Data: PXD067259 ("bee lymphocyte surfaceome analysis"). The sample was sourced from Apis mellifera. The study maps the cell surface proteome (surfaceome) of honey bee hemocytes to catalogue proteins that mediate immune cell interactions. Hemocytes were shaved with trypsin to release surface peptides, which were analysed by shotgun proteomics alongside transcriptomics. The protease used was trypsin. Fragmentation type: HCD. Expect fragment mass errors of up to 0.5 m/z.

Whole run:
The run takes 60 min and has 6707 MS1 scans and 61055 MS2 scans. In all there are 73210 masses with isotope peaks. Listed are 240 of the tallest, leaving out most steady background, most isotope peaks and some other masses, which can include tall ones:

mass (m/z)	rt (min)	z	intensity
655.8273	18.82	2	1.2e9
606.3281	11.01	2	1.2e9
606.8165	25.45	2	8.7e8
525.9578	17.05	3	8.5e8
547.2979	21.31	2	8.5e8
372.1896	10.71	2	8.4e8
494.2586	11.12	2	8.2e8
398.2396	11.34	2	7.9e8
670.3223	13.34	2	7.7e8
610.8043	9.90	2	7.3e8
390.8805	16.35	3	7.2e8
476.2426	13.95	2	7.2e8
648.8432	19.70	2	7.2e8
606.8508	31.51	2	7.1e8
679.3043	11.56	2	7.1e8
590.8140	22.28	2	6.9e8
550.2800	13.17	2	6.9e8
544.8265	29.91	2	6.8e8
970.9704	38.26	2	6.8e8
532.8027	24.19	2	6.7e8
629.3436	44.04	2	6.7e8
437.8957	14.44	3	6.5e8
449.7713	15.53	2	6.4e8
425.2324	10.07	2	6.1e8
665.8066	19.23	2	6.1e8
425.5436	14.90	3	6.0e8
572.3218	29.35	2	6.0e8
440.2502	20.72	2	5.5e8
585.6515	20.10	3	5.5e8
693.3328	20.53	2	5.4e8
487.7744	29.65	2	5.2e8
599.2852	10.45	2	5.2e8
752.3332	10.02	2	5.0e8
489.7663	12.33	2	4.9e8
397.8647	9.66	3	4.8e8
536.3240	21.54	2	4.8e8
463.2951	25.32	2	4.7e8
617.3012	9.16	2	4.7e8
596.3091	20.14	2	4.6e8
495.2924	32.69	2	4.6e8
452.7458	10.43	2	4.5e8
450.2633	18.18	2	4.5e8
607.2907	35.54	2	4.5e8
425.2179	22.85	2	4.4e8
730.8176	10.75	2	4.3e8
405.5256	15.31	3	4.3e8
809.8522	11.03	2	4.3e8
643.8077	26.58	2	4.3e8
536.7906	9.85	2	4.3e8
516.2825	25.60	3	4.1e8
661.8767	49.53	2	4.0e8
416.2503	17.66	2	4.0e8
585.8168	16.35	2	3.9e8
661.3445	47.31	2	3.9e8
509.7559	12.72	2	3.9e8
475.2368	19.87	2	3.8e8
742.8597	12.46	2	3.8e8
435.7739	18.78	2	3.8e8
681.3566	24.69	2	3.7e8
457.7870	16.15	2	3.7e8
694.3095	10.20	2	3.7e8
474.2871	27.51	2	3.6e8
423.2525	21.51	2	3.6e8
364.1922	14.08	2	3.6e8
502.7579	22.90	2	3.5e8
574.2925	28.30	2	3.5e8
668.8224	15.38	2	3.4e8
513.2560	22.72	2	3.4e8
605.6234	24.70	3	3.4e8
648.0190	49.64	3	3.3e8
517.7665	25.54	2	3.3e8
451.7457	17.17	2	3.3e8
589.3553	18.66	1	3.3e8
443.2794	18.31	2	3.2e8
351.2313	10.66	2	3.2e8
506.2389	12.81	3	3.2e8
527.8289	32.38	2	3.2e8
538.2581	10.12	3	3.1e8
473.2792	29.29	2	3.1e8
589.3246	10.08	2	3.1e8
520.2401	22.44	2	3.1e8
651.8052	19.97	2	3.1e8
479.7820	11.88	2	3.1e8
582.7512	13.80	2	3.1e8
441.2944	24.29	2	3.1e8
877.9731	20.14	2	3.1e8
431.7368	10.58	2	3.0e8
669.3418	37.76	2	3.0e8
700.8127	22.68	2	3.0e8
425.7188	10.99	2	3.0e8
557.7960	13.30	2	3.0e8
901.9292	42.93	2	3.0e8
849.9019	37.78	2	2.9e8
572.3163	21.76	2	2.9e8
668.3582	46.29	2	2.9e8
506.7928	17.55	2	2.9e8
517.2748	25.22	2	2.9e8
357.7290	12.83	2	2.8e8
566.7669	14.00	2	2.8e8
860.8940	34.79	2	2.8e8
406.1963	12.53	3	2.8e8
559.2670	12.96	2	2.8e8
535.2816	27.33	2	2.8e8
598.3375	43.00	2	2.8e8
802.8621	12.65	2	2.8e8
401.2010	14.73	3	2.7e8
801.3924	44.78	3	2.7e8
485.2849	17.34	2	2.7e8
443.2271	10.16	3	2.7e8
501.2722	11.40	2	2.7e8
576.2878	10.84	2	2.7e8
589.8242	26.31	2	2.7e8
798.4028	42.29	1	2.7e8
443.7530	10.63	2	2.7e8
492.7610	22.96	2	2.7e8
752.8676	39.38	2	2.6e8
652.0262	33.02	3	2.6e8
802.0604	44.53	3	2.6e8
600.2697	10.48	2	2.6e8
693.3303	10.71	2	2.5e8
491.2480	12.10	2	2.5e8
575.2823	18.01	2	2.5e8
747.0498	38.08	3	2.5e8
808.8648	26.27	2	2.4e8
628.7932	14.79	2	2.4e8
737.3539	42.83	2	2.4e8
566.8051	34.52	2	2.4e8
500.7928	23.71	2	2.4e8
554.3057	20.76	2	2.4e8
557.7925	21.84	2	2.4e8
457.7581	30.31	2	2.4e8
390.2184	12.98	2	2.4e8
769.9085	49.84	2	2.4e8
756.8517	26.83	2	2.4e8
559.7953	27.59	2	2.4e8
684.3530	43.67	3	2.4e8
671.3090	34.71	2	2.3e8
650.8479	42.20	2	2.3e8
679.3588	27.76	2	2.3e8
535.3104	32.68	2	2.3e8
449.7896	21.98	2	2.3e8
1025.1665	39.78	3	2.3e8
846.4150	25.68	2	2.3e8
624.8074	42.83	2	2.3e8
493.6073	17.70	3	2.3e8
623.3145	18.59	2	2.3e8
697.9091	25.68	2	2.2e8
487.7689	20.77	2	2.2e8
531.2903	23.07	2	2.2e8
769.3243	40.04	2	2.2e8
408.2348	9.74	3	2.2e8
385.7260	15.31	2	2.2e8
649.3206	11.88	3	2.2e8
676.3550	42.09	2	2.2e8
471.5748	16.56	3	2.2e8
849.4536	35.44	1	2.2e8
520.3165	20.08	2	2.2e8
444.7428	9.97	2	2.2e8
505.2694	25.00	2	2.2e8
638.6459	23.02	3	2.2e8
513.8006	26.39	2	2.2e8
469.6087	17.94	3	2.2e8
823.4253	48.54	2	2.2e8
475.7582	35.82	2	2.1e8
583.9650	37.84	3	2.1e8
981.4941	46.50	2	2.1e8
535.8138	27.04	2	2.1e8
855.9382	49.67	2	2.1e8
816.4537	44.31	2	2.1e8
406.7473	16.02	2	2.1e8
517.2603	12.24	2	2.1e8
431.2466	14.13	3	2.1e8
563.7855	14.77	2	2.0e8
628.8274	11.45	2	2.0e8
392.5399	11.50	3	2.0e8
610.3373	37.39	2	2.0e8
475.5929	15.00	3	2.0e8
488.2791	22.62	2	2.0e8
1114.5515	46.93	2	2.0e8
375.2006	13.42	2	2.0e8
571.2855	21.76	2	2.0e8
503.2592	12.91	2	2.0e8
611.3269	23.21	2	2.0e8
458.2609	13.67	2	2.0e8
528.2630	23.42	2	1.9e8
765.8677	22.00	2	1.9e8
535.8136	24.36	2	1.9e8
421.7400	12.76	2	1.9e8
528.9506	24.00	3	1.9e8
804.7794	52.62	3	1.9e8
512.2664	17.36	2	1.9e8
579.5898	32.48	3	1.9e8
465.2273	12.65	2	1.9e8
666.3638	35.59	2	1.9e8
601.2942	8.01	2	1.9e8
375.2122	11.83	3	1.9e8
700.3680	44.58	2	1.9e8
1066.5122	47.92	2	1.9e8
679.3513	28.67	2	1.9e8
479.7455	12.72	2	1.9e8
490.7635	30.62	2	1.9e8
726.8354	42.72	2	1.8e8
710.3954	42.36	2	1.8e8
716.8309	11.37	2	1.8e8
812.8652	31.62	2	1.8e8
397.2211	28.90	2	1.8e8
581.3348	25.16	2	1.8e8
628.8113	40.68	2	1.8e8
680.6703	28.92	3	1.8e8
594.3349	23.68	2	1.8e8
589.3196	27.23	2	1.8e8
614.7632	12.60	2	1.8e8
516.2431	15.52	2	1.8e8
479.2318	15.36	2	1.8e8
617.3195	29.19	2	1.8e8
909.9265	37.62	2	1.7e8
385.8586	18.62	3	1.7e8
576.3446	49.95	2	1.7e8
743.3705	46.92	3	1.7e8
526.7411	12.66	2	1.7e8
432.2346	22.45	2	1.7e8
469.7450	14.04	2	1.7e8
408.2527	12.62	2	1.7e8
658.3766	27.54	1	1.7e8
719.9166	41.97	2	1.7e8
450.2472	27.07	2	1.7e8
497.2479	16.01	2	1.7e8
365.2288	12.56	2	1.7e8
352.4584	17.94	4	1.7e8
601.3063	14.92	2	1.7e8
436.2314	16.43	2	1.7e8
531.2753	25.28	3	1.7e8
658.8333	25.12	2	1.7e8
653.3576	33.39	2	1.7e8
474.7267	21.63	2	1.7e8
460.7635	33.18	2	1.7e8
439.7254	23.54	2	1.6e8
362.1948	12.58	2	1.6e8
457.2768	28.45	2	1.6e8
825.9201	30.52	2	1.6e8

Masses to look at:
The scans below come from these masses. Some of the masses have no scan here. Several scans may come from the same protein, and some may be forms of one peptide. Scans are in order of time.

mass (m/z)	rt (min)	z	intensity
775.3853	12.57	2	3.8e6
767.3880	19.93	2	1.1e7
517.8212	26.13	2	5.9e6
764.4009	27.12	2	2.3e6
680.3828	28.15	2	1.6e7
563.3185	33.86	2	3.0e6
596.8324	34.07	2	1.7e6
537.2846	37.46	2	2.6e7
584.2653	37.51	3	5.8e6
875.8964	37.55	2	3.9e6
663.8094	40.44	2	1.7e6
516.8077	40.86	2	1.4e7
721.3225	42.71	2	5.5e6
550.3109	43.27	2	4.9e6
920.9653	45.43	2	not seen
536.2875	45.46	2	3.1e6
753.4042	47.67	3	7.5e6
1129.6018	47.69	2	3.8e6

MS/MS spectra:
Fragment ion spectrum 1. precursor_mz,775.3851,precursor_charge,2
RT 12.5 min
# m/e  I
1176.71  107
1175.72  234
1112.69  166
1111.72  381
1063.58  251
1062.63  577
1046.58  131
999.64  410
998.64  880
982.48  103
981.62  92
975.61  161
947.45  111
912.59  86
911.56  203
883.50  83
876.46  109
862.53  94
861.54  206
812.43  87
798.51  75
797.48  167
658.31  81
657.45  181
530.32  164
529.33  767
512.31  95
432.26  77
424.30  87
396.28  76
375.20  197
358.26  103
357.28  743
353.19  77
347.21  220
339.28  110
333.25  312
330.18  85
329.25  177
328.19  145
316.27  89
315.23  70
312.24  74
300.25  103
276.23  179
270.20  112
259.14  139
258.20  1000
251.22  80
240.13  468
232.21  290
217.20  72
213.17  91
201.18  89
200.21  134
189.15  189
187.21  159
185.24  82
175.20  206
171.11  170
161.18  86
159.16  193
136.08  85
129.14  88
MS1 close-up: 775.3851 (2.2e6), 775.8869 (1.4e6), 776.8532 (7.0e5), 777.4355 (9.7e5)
Best candidate: STSVISNGM(ox)QPVTGR
Reliability: 99%
Not ruled out: -
Source protein: Cytochrome b-c1 complex subunit Rieske, mitochondrial (LOC411183, A0A7M7GK78)
Assigned peaks: a2 (161.18); b2-H2O (171.11); y1 (175.20); b2 (189.15); y2 (232.21); b3-H2O (258.20); b3 (276.23); y3-H2O (315.23); y3-NH3 (316.27); y3 (333.25); a4 (347.21); b4-H2O (357.28); b4-H2O M+1 (358.26); b4 (375.20); y4 (432.26); y5-NH3 (512.31); y5 (529.33); y5 M+1 (530.32); y6 (657.45); y6 M+1 (658.31); y8 (861.54); y8 M+1 (862.53); b9-NH3 (876.46); y9 (975.61); y10 (1062.63); y10 M+1 (1063.58); y11 (1175.72); y11 M+1 (1176.71)

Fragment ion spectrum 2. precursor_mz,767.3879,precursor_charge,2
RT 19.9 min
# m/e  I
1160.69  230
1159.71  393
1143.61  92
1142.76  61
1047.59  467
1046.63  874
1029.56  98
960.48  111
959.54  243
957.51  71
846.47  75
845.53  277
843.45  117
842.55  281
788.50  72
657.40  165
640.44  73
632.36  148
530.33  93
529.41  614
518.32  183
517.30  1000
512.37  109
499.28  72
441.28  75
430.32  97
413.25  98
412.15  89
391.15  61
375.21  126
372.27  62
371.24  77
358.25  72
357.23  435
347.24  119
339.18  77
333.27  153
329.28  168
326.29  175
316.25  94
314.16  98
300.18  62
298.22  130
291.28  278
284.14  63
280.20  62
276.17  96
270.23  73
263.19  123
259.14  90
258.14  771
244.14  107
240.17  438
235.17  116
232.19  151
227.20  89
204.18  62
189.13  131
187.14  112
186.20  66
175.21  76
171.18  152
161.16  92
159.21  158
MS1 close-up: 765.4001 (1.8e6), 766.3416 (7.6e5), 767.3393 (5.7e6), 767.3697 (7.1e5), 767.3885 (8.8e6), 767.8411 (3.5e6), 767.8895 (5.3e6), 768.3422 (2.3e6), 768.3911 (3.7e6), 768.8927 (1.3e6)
Relative to scan 1, this peptide measures about 15.99 Da lighter. Recurring here: scan 1's b2, b3, b4, y1, y2, y3, y5 and y6. Moved by the same mass: scan 1's y8 to 845.53, y9 to 959.54, y10 to 1046.63, y11 to 1159.71.
Best candidate: STSVISNGMQPVTGR
Reliability: 99%
Not ruled out: -
Source protein: Cytochrome b-c1 complex subunit Rieske, mitochondrial (LOC411183, A0A7M7GK78)
Assigned peaks: a2 (161.16); b2-H2O (171.18); y1 (175.21); b2 (189.13); y2 (232.19); b3-H2O (258.14); b3 (276.17); y3-NH3 (316.25); y3 (333.27); a4 (347.24); b4-H2O (357.23); b4 (375.21); y5-NH3 (512.37); y5 (529.41); y5 M+1 (530.33); y6-NH3 (640.44); y6 (657.40); y7 (788.50); y8 (845.53); y8 M+1 (846.47); y9 (959.54); y9 M+1 (960.48); y10-NH3 (1029.56); y10 (1046.63); y10 M+1 (1047.59); y11-NH3 (1142.76); y11 (1159.71); y11 M+1 (1160.69)

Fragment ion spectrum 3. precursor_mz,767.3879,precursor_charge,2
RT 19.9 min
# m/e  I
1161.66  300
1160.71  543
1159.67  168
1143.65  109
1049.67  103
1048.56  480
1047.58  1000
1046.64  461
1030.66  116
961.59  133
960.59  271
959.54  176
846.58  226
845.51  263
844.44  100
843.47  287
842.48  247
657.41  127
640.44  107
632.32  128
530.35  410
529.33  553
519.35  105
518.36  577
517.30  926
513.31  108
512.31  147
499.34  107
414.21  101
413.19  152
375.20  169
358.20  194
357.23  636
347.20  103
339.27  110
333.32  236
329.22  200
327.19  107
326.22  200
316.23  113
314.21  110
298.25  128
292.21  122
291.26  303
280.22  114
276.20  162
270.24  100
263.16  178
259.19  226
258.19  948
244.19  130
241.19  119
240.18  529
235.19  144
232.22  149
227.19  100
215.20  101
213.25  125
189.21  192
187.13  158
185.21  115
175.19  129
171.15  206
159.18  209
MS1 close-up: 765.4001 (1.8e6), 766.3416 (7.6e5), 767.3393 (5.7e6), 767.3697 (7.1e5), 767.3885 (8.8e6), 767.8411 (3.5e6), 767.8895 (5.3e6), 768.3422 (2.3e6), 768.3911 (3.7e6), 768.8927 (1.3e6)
The same precursor as scan 2 and at about the same time. Recurring here: that scan's y2, y3, y5, y6, y8, y9, y10 and y11.
Best candidate: STSVISNGMQPVTGR
Reliability: 99%
Not ruled out: -
Source protein: Cytochrome b-c1 complex subunit Rieske, mitochondrial (LOC411183, A0A7M7GK78)
Assigned peaks: b2-H2O (171.15); y1 (175.19); b2 (189.21); y2-NH3 (215.20); y2 (232.22); b3-H2O (258.19); b3 (276.20); y3-NH3 (316.23); y3 (333.32); a4 (347.20); b4-H2O (357.23); b4-H2O M+1 (358.20); b4 (375.20); y5-NH3 (512.31); y5 (529.33); y6-NH3 (640.44); y6 (657.41); y8 (845.51); y9 (959.54); y10 (1046.64); y11 (1159.67)

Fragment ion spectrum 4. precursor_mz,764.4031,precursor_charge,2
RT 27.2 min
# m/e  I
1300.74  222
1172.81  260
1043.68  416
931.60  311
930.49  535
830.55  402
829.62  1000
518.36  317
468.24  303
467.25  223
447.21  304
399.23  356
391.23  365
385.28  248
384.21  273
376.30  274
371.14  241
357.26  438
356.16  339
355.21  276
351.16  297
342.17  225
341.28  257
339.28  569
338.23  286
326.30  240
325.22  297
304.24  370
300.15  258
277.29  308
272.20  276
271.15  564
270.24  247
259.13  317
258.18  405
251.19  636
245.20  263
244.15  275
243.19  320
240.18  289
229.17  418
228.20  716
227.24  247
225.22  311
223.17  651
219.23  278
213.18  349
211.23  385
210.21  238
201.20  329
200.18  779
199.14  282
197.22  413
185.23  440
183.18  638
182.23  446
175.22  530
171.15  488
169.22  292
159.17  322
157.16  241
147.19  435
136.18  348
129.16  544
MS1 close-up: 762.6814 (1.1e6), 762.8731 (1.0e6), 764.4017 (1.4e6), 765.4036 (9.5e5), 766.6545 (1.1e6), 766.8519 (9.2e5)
Best candidate: QVQELTPVLETDR
Reliability: 99%
Not ruled out: -
Source protein: Uncharacterized protein LOC102656311 (102656311, A0A7M7G8I4)
Assigned peaks: y1-H2O (157.16); y1 (175.22); a2 (200.18); b2-H2O (210.21); b2-NH3 (211.23); b2 (228.20); b3-H2O (338.23); b3-NH3 (339.28); b3 (356.16); y3 (391.23); b4-H2O (467.25); b4-NH3 (468.24); y7 (829.62); y7 M+1 (830.55); y8 (930.49); y8 M+1 (931.60); y9 (1043.68); y10 (1172.81); y11 (1300.74)

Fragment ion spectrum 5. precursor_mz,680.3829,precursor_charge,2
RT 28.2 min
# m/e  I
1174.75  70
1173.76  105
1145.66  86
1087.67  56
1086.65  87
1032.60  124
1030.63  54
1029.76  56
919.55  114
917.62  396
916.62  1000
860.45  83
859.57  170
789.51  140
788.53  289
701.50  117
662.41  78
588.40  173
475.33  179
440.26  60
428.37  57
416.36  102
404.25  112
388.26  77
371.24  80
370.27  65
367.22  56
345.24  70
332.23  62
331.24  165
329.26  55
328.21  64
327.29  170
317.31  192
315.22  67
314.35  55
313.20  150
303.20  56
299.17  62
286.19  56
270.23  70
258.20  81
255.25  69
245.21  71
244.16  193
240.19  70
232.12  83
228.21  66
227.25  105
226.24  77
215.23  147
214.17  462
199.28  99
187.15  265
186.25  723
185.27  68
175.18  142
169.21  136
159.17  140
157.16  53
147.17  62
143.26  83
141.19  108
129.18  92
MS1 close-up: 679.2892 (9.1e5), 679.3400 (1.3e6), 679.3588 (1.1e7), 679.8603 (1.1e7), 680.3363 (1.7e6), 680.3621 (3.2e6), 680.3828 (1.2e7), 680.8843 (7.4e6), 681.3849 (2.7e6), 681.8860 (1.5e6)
Best candidate: VSSGIGASLLATQR
Reliability: 99%
Not ruled out: -
Source protein: Cytochrome b-c1 complex subunit Rieske, mitochondrial (LOC411183, A0A7M7GK78)
Assigned peaks: y1-H2O (157.16); a2 (159.17); b2-H2O (169.21); y1 (175.18); b2 (187.15); y2-NH3 (286.19); b4-H2O (313.20); b4 (331.24); y3 (404.25); a5 (416.36); y4 (475.33); y5 (588.40); y6 (701.50); y7 (788.53); y7 M+1 (789.51); y8 (859.57); y8 M+1 (860.45); y9 (916.62); y9 M+1 (917.62); y10 (1029.76); y11 (1086.65); y11 M+1 (1087.67); y12 (1173.76); y12 M+1 (1174.75)

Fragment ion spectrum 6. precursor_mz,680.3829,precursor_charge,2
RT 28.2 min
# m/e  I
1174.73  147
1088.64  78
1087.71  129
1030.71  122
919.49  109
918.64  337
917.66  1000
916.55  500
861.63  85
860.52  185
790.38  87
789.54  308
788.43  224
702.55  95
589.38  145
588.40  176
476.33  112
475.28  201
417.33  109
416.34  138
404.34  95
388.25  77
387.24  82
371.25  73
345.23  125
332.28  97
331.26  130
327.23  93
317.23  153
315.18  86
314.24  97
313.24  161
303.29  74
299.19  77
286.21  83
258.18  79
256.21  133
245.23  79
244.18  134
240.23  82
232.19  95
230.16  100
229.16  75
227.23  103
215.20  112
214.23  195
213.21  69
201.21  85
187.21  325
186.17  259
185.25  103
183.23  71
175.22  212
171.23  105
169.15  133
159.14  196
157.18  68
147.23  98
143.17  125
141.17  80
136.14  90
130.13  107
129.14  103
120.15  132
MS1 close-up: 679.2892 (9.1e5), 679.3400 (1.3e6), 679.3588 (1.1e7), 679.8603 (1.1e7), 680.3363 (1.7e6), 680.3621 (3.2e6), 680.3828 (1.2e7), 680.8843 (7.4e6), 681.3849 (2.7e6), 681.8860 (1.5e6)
Same precursor as scan 5 and at about the same time. Recurring here: scan 5's b2, b4, y1, y3, y4, y5, y7 and y9.
Best candidate: VSSGIGASLLATQR
Reliability: 99%
Not ruled out: -
Source protein: Cytochrome b-c1 complex subunit Rieske, mitochondrial (LOC411183, A0A7M7GK78)
Assigned peaks: y1-H2O (157.18); a2 (159.14); b2-H2O (169.15); y1 (175.22); b2 (187.21); b3-H2O (256.21); y2-NH3 (286.21); b4-H2O (313.24); b4 (331.26); y3-NH3 (387.24); y3 (404.34); a5 (416.34); y4 (475.28); y5 (588.40); y7 (788.43); y9 (916.55)

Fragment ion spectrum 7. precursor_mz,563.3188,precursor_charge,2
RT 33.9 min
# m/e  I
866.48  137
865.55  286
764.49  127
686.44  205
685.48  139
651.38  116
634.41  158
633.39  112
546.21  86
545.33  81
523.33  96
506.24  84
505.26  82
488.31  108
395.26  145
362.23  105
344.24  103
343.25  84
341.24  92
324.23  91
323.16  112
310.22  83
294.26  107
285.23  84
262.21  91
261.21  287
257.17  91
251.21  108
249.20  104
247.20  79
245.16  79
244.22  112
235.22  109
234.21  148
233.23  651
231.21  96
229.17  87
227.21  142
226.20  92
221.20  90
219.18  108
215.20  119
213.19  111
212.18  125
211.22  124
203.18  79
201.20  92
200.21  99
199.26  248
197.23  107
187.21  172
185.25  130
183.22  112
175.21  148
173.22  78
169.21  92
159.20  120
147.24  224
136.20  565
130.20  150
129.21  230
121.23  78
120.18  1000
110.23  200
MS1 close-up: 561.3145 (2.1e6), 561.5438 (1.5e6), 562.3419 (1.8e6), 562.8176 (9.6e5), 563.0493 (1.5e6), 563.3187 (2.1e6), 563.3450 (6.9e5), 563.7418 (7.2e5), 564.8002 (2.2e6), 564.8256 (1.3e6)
Best candidate: LFTLQQTFK
Reliability: 99%
Not ruled out: -
Source protein: ER membrane protein complex subunit 4 (412349, A0A7M7R7J8)
Assigned peaks: imm. F (120.18); y1 (147.24); a2 (233.23); b2 (261.21); y2 (294.26); b3-H2O (344.24); b3 (362.23); y3 (395.26); y4 (523.33); y5-H2O (633.39); y5-NH3 (634.41); y5 (651.38); y6 (764.49); y7 (865.55); y7 M+1 (866.48)

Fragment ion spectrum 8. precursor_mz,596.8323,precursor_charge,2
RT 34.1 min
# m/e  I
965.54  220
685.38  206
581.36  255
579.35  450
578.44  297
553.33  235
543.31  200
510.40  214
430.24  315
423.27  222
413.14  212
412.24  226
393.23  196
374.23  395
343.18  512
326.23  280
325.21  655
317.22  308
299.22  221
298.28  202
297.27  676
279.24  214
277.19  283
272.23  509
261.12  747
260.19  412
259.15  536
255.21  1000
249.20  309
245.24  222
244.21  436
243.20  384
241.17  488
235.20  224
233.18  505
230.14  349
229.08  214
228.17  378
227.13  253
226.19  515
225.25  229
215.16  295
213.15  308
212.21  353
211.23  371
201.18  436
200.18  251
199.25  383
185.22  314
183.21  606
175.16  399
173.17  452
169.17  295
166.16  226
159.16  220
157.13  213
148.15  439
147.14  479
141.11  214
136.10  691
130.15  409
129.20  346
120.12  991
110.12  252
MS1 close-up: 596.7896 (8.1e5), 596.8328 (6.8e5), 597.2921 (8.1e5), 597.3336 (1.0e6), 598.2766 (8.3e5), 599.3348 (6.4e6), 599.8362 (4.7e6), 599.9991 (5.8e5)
Best candidate: LNDLNLSYLK
Reliability: 99%
Not ruled out: -
Source protein: Uncharacterized protein LOC102656311 (102656311, A0A7M7G8I4)
Assigned peaks: y1-H2O (129.20); imm. Y (136.10); y1 (147.14); b2 (228.17); b3-H2O (325.21); b3 (343.18); y3 (423.27); y4 (510.40); b5-NH3 (553.33); y8 (965.54)

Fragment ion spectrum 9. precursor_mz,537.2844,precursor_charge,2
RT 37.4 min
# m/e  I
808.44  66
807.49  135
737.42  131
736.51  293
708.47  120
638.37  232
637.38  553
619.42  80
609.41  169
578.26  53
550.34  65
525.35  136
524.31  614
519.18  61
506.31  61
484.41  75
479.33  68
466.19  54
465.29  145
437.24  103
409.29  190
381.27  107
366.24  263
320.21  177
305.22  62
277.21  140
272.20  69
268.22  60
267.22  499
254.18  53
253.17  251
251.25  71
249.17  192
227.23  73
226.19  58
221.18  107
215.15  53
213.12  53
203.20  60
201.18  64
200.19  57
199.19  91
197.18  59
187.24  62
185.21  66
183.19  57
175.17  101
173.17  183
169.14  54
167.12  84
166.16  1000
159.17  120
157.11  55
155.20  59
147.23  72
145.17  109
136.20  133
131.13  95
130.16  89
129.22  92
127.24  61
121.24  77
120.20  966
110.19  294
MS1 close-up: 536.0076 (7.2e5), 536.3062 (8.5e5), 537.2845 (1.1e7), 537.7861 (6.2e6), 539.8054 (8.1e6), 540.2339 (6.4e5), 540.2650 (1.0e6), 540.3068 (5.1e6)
Best candidate: SAIHDLVATF
Reliability: 99%
Not ruled out: -
Source protein: Cytochrome b-c1 complex subunit Rieske, mitochondrial (LOC411183, A0A7M7GK78)
Assigned peaks: imm. H (110.19); imm. F (120.20); a2 (131.13); b2 (159.17); y1 (166.16); y2-H2O (249.17); y2 (267.22); b3 (272.20); y3-H2O (320.21); a4 (381.27); b4 (409.29); y4 (437.24); b5-H2O (506.31); b5 (524.31); b5 M+1 (525.35); y5 (550.34); a6 (609.41); b6-H2O (619.42); b6 (637.38); b6 M+1 (638.37); a7 (708.47); b7 (736.51); b7 M+1 (737.42); b8 (807.49); b8 M+1 (808.44)

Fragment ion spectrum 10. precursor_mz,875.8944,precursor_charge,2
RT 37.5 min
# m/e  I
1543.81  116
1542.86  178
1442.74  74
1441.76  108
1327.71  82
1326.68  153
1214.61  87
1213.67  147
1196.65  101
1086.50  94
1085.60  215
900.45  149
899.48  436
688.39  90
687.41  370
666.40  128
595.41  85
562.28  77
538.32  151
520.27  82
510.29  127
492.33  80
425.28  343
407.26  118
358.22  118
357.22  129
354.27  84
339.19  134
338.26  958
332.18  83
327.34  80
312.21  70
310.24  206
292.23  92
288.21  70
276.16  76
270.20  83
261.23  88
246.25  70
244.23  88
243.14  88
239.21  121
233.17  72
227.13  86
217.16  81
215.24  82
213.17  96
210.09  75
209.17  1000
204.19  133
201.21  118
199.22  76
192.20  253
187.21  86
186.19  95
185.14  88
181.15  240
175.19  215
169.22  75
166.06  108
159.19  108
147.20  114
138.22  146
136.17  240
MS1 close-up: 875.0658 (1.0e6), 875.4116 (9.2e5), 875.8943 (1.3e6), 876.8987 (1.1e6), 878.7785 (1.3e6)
Best candidate: AHTDIQWPDFSDYR
Reliability: 99%
Not ruled out: -
Source protein: Cytochrome b-c1 complex subunit Rieske, mitochondrial (LOC411183, A0A7M7GK78)
Assigned peaks: imm. Y (136.17); imm. W (159.19); y1 (175.19); a2 (181.15); b2-NH3 (192.20); b2 (209.17); b3-H2O (292.23); b3 (310.24); y2 (338.26); b4-H2O (407.26); b4 (425.28); a5 (510.29); b5-H2O (520.27); b5 (538.32); b6 (666.40); y5 (687.41); y5 M+1 (688.39); y7 (899.48); y7 M+1 (900.45); y8 (1085.60); y8 M+1 (1086.50); y9-NH3 (1196.65); y9 (1213.67); y9 M+1 (1214.61); y10 (1326.68); y10 M+1 (1327.71); y11 (1441.76); y11 M+1 (1442.74); y12 (1542.86); y12 M+1 (1543.81)

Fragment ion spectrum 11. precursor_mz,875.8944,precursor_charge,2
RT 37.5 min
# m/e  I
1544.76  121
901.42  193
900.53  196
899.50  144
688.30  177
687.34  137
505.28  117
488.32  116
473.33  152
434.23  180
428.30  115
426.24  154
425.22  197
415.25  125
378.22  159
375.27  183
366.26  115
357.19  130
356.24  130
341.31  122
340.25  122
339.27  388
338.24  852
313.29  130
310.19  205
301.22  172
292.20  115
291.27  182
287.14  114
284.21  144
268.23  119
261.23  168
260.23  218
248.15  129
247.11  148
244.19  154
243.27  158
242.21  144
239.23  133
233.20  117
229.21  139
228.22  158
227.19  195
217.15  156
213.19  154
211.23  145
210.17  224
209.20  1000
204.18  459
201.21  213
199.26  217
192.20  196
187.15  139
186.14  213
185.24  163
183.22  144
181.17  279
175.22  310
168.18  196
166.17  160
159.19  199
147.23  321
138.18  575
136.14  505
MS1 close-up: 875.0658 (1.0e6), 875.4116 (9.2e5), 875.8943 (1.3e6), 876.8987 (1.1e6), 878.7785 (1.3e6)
The same precursor as scan 10 and at about the same time. Recurring here: that scan's b2, b3, b4, y1, y2, y5 and y7.
Best candidate: AHTDIQWPDFSDYR
Reliability: 99%
Not ruled out: -
Source protein: Cytochrome b-c1 complex subunit Rieske, mitochondrial (LOC411183, A0A7M7GK78)
Assigned peaks: imm. Y (136.14); imm. W (159.19); y1 (175.22); a2 (181.17); b2 (209.20); b3 (310.19); y2 (338.24); b4 (425.22); y5 (687.34); y7 (899.50)

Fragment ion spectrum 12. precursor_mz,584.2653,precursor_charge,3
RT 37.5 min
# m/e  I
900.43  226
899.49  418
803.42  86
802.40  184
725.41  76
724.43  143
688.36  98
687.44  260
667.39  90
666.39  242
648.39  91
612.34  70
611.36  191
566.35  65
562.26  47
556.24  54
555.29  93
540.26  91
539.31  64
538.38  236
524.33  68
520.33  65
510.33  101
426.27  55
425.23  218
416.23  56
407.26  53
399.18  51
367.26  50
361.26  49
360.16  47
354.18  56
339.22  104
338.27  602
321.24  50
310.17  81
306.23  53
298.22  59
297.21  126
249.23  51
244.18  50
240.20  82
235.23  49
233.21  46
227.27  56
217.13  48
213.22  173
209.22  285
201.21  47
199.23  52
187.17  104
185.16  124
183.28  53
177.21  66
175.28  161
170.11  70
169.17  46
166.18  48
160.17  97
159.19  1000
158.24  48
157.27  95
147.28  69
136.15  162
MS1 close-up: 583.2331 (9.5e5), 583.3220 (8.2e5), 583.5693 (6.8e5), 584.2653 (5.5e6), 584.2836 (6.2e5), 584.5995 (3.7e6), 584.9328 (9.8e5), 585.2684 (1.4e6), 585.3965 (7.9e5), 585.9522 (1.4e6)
The same neutral mass as scan 10, in a different charge state and at about the same time. The peaks in common include that scan's b3, b4, b5, b6, y1, y2, y5 and y7.
Best candidate: AHTDIQWPDFSDYR
Reliability: 99%
Not ruled out: -
Source protein: Cytochrome b-c1 complex subunit Rieske, mitochondrial (LOC411183, A0A7M7GK78)
Assigned peaks: imm. Y (136.15); y1-H2O (157.27); imm. W (159.19); y1 (175.28); b2 (209.22); b4++ (213.22); y3++ (227.27); b3 (310.17); y2-NH3 (321.24); y2 (338.27); b4-H2O (407.26); b4 (425.23); b4 M+1 (426.27); a5 (510.33); b5-H2O (520.33); b5 (538.38); b5 M+1 (539.31); y4 (540.26); b6-H2O (648.39); b6 (666.39); b6 M+1 (667.39); y5 (687.44); y5 M+1 (688.36); y6 (802.40); y6 M+1 (803.42); y7 (899.49); y7 M+1 (900.43)

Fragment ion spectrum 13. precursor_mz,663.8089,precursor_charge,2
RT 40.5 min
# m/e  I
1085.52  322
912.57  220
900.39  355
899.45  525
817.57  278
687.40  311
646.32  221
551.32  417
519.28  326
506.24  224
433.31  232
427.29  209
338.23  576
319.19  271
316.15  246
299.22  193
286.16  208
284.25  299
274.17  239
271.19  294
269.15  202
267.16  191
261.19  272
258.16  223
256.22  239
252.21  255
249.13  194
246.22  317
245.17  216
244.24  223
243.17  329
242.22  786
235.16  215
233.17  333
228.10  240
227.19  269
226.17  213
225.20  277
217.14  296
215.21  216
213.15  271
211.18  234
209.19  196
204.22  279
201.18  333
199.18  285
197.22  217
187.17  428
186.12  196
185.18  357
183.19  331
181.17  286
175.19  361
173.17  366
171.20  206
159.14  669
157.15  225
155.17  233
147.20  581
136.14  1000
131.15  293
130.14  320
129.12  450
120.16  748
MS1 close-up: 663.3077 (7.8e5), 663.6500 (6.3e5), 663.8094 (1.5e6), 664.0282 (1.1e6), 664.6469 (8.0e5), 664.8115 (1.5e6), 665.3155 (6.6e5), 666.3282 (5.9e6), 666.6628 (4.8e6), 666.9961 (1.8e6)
Relative to scan 12, the neutral mass is about 424.17 Da lighter. Recurring here: scan 12's y1, y2, y5 and y7. Shifted by that mass: that scan's b6 to 242.22 (b2 here).
Best candidate: IQWPDFSDYR
Reliability: 99%
Not ruled out: -
Source protein: Cytochrome b-c1 complex subunit Rieske, mitochondrial (LOC411183, A0A7M7GK78)
Assigned peaks: imm. F (120.16); imm. Y (136.14); y1-H2O (157.15); imm. W (159.14); y1 (175.19); b2-NH3 (225.20); b2 (242.22); y2 (338.23); y5 (687.40); y7 (899.45); y7 M+1 (900.39); y8 (1085.52)

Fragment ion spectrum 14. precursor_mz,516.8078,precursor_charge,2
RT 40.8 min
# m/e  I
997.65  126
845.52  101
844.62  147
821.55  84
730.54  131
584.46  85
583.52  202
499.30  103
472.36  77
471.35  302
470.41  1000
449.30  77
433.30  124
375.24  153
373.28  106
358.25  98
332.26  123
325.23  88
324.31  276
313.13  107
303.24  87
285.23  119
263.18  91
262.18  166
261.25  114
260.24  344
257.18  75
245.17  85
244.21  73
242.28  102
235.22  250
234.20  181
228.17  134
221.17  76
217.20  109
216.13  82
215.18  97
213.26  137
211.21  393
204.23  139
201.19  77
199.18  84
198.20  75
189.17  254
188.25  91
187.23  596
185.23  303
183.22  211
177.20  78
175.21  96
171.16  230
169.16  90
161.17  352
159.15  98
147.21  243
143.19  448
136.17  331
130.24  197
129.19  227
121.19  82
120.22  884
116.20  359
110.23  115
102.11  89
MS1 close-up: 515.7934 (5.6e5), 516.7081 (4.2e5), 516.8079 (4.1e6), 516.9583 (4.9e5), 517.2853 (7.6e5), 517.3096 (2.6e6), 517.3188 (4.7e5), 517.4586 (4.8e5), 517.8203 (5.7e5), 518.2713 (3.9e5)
Best candidate: STNFLPLLK
Reliability: 99%
Not ruled out: -
Source protein: Cytochrome b-c1 complex subunit Rieske, mitochondrial (LOC411183, A0A7M7GK78)
Assigned peaks: imm. F (120.22); y1-H2O (129.19); y1 (147.21); a2 (161.17); b2-H2O (171.16); b2 (189.17); y2-H2O (242.28); y2 (260.24); b3-H2O (285.23); b3 (303.24); y3 (373.28); b4-NH3 (433.30); y4 (470.41); y4 M+1 (471.35); y5 (583.52); y5 M+1 (584.46); y6 (730.54); y7 (844.62); y7 M+1 (845.52)

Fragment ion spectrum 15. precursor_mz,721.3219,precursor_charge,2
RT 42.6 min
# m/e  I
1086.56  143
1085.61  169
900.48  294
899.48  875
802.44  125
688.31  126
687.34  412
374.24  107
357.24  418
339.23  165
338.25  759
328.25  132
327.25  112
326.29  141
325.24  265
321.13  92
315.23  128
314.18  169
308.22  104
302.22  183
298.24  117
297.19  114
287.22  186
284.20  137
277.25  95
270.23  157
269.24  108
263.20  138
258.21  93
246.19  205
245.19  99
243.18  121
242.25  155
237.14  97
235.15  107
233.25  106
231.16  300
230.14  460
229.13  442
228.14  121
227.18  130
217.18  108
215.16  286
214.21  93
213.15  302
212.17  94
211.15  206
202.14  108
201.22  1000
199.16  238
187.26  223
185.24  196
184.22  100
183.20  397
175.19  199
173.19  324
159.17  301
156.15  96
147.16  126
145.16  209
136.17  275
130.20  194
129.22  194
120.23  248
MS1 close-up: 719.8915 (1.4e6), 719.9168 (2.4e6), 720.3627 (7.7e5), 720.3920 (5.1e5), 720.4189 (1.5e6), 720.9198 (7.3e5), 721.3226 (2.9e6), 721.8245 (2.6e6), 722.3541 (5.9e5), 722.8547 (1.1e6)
Against scan 13, this peptide measures about 115.03 Da heavier. Shared peaks include scan 13's y1, y2, y5, y7 and y8. Moved by the same mass: scan 13's b2 to 357.24 (b3 here).
Best candidate: DIQWPDFSDYR
Reliability: 99%
Not ruled out: -
Source protein: Cytochrome b-c1 complex subunit Rieske, mitochondrial (LOC411183, A0A7M7GK78)
Assigned peaks: imm. F (120.23); imm. Y (136.17); imm. W (159.17); y1 (175.19); a2 (201.22); b2-H2O (211.15); b2 (229.13); y2 (338.25); b3 (357.24); y5 (687.34); y5 M+1 (688.31); y6 (802.44); y7 (899.48); y7 M+1 (900.48); y8 (1085.61); y8 M+1 (1086.56)

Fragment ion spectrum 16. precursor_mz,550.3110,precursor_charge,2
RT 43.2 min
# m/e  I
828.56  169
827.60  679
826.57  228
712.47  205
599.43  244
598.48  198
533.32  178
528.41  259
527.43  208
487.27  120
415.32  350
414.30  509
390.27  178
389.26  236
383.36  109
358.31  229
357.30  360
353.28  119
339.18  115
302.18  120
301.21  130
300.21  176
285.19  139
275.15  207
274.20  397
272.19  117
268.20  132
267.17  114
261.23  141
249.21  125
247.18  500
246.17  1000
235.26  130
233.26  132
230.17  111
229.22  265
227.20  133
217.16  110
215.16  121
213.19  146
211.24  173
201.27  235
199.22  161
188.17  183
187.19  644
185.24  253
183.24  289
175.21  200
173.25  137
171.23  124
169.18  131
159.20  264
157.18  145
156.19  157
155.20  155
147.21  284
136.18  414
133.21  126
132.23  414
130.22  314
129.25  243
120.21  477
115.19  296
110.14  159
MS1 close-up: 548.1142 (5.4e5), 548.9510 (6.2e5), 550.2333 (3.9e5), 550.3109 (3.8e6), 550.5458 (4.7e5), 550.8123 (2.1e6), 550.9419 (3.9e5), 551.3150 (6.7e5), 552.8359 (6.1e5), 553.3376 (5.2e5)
Best candidate: SWDLALGPLK
Reliability: 99%
Not ruled out: -
Source protein: ER membrane protein complex subunit 4 (412349, A0A7M7R7J8)
Assigned peaks: y1 (147.21); imm. W (159.20); a2 (246.17); b2 (274.20); y3 (357.30); b3 (389.26); y4 (414.30); y5 (527.43); y6 (598.48); y8 (826.57)

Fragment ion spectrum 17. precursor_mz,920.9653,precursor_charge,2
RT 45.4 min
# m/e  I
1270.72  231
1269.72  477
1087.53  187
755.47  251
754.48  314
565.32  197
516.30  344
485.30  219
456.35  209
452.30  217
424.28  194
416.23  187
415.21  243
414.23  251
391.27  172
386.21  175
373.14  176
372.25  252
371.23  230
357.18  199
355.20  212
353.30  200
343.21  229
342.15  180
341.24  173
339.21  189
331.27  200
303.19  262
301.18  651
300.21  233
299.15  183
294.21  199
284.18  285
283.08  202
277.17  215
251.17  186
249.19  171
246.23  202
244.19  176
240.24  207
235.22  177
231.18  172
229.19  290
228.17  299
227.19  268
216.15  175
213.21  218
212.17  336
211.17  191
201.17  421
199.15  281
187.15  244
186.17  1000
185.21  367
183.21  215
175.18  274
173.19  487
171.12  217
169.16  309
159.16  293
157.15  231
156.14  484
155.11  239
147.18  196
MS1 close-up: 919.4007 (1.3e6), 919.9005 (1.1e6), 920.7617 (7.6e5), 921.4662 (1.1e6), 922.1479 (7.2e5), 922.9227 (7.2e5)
Best candidate: NADIASPPGYTPAVALFH
Reliability: 99%
Not ruled out: -
Source protein: ER membrane protein complex subunit 4 (412349, A0A7M7R7J8)
Assigned peaks: y1 (156.14); b2-NH3 (169.16); b2 (186.17); b3-H2O (283.08); b3-NH3 (284.18); b3 (301.18); y2 (303.19); a4 (386.21); b4 (414.23); b5 (485.30); y7 (754.48); b11 (1087.53); y12 (1269.72); y12 M+1 (1270.72)

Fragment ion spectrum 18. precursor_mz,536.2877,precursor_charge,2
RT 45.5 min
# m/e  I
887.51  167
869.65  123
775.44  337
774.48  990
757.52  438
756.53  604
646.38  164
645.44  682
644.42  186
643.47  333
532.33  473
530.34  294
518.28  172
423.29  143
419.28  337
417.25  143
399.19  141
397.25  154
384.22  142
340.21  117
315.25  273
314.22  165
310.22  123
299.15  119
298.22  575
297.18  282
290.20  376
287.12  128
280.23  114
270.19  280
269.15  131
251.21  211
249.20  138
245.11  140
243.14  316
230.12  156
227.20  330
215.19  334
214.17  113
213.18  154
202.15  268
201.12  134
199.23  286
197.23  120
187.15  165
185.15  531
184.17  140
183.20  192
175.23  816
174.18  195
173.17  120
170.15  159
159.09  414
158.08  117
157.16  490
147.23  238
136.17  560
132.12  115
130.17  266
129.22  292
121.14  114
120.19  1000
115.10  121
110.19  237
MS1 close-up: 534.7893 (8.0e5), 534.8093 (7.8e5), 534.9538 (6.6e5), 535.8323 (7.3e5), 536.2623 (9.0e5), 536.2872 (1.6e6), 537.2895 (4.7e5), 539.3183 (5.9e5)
Best candidate: (ac)-AAIELLEDR
Reliability: 99%
Not ruled out: -
Source protein: Uncharacterized protein LOC102656311 (102656311, A0A7M7G8I4)
Assigned peaks: a2 (157.16); y1 (175.23); b2 (185.15); a3 (270.19); b3-H2O (280.23); y2 (290.20); b3 (298.22); y3 (419.28); y4 (532.33); y5 (645.44); y5 M+1 (646.38); y6 (774.48); y6 M+1 (775.44); y7 (887.51)

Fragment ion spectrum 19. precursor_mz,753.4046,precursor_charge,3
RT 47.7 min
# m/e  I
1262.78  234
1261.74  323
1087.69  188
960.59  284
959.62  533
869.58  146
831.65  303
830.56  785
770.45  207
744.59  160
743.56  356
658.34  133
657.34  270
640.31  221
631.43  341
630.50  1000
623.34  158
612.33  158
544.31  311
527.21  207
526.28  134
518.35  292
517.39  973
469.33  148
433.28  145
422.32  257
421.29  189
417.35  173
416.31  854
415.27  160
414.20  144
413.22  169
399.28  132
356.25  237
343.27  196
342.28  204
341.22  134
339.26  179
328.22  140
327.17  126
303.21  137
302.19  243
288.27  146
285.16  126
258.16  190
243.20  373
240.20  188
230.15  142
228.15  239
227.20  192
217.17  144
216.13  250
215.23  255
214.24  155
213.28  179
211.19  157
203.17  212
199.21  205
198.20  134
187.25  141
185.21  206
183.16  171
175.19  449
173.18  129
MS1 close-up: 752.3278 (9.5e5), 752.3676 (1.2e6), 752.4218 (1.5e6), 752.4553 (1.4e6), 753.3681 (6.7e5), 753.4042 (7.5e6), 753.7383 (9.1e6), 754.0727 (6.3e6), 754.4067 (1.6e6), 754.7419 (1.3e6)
Best candidate: SDVNQILVQSSQESLITGALR
Reliability: 99%
Not ruled out: -
Source protein: Cytochrome b-c1 complex subunit Rieske, mitochondrial (LOC411183, A0A7M7GK78)
Assigned peaks: y1 (175.19); b2-H2O (185.21); b2 (203.17); y2 (288.27); b3 (302.19); y3-NH3 (342.28); y4-NH3 or b4-NH3 (399.28); y4 (416.31); y4 M+1 (417.35); y5 (517.39); y5 M+1 (518.35); b5-H2O (526.28); b5 (544.31); y6 (630.50); b6 (657.34); b6 M+1 (658.34); y7 (743.56); y7 M+1 (744.59); b7 (770.45); y8 (830.56); y8 M+1 (831.65); b8 (869.58); y9 (959.62); y9 M+1 (960.59); y10 (1087.69); y12 (1261.74); y12 M+1 (1262.78)

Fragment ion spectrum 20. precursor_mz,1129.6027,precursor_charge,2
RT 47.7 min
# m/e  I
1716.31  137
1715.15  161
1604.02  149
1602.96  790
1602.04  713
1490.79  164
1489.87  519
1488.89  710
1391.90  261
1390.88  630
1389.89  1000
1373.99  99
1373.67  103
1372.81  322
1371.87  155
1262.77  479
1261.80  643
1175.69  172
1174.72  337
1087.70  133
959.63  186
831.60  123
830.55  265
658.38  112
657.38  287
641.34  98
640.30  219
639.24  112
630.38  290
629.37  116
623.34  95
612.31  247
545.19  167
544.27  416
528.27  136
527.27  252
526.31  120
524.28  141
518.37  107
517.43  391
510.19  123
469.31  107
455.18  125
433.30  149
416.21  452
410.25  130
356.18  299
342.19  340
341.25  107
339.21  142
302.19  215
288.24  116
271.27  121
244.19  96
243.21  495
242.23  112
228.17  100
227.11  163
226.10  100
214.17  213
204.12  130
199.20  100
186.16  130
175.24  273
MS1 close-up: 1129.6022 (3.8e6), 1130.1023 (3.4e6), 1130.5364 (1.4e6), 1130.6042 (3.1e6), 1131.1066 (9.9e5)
Same neutral mass as scan 19, in a different charge state and at about the same time. Recurring here: that scan's y1, y2, y5, y6, y8, y9, y10 and y12.
Best candidate: SDVNQILVQSSQESLITGALR
Reliability: 99%
Not ruled out: -
Source protein: Cytochrome b-c1 complex subunit Rieske, mitochondrial (LOC411183, A0A7M7GK78)
Assigned peaks: y1 (175.24); y2-NH3 (271.27); y2 (288.24); b3 (302.19); y3-H2O (341.25); b4 (416.21); y5 (517.43); y5 M+1 (518.37); b5-H2O (526.31); b5-NH3 (527.27); b5 (544.27); b5 M+1 (545.19); a6 (629.37); y6 (630.38); b6-NH3 (640.30); b6-NH3 M+1 (641.34); b6 (657.38); b6 M+1 (658.38); y8 (830.55); y8 M+1 (831.60); y9 (959.63); y10 (1087.70); y11 (1174.72); y11 M+1 (1175.69); y12 (1261.80); y12 M+1 (1262.77); y13-H2O (1371.87); y13-NH3 (1372.81); y13-NH3 M+1 (1373.67); y13 (1389.89); y13 M+1 (1390.88); y14 (1488.89); y14 M+1 (1489.87); y15 (1602.04); y15 M+1 (1602.96); y16 (1715.15); y16 M+1 (1716.31)

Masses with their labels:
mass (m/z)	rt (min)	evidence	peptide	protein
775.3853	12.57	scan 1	STSVISNGM(ox)QPVTGR	Cytochrome b-c1 complex subunit Rieske, mitochondrial (A0A7M7GK78)
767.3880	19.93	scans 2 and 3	STSVISNGMQPVTGR	Cytochrome b-c1 complex subunit Rieske, mitochondrial (A0A7M7GK78)
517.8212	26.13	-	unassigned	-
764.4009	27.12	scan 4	QVQELTPVLETDR	Uncharacterized protein LOC102656311 (A0A7M7G8I4)
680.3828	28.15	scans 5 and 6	VSSGIGASLLATQR	Cytochrome b-c1 complex subunit Rieske, mitochondrial (A0A7M7GK78)
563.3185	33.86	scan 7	LFTLQQTFK	ER membrane protein complex subunit 4 (A0A7M7R7J8)
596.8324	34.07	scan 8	LNDLNLSYLK	Uncharacterized protein LOC102656311 (A0A7M7G8I4)
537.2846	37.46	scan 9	SAIHDLVATF	Cytochrome b-c1 complex subunit Rieske, mitochondrial (A0A7M7GK78)
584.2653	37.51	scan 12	AHTDIQWPDFSDYR	Cytochrome b-c1 complex subunit Rieske, mitochondrial (A0A7M7GK78)
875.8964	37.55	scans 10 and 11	AHTDIQWPDFSDYR	Cytochrome b-c1 complex subunit Rieske, mitochondrial (A0A7M7GK78)
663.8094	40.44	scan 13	IQWPDFSDYR	Cytochrome b-c1 complex subunit Rieske, mitochondrial (A0A7M7GK78)
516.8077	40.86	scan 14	STNFLPLLK	Cytochrome b-c1 complex subunit Rieske, mitochondrial (A0A7M7GK78)
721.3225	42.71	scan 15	DIQWPDFSDYR	Cytochrome b-c1 complex subunit Rieske, mitochondrial (A0A7M7GK78)
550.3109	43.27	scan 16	SWDLALGPLK	ER membrane protein complex subunit 4 (A0A7M7R7J8)
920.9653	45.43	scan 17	NADIASPPGYTPAVALFH	ER membrane protein complex subunit 4 (A0A7M7R7J8)
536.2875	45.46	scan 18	(ac)-AAIELLEDR	Uncharacterized protein LOC102656311 (A0A7M7G8I4)
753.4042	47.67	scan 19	SDVNQILVQSSQESLITGALR	Cytochrome b-c1 complex subunit Rieske, mitochondrial (A0A7M7GK78)
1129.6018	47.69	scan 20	SDVNQILVQSSQESLITGALR	Cytochrome b-c1 complex subunit Rieske, mitochondrial (A0A7M7GK78)

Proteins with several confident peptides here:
- Scans 1, 2, 3, 5, 6, 9, 10, 11, 12, 13, 14, 15, 19 and 20: 8 peptides of Cytochrome b-c1 complex subunit Rieske, mitochondrial (LOC411183, A0A7M7GK78). These scans cover residues 7-30, 42-76, 79-92 and 131-140 of its 274 residues.
- Scans 4, 8 and 18: 3 peptides of Uncharacterized protein LOC102656311 (102656311, A0A7M7G8I4). These scans cover residues 2-10, 104-116 and 127-136 of its 187 residues.
- Scans 7, 16 and 17: 3 peptides of ER membrane protein complex subunit 4 (412349, A0A7M7R7J8). These scans cover residues 26-43, 61-70 and 105-113 of its 175 residues.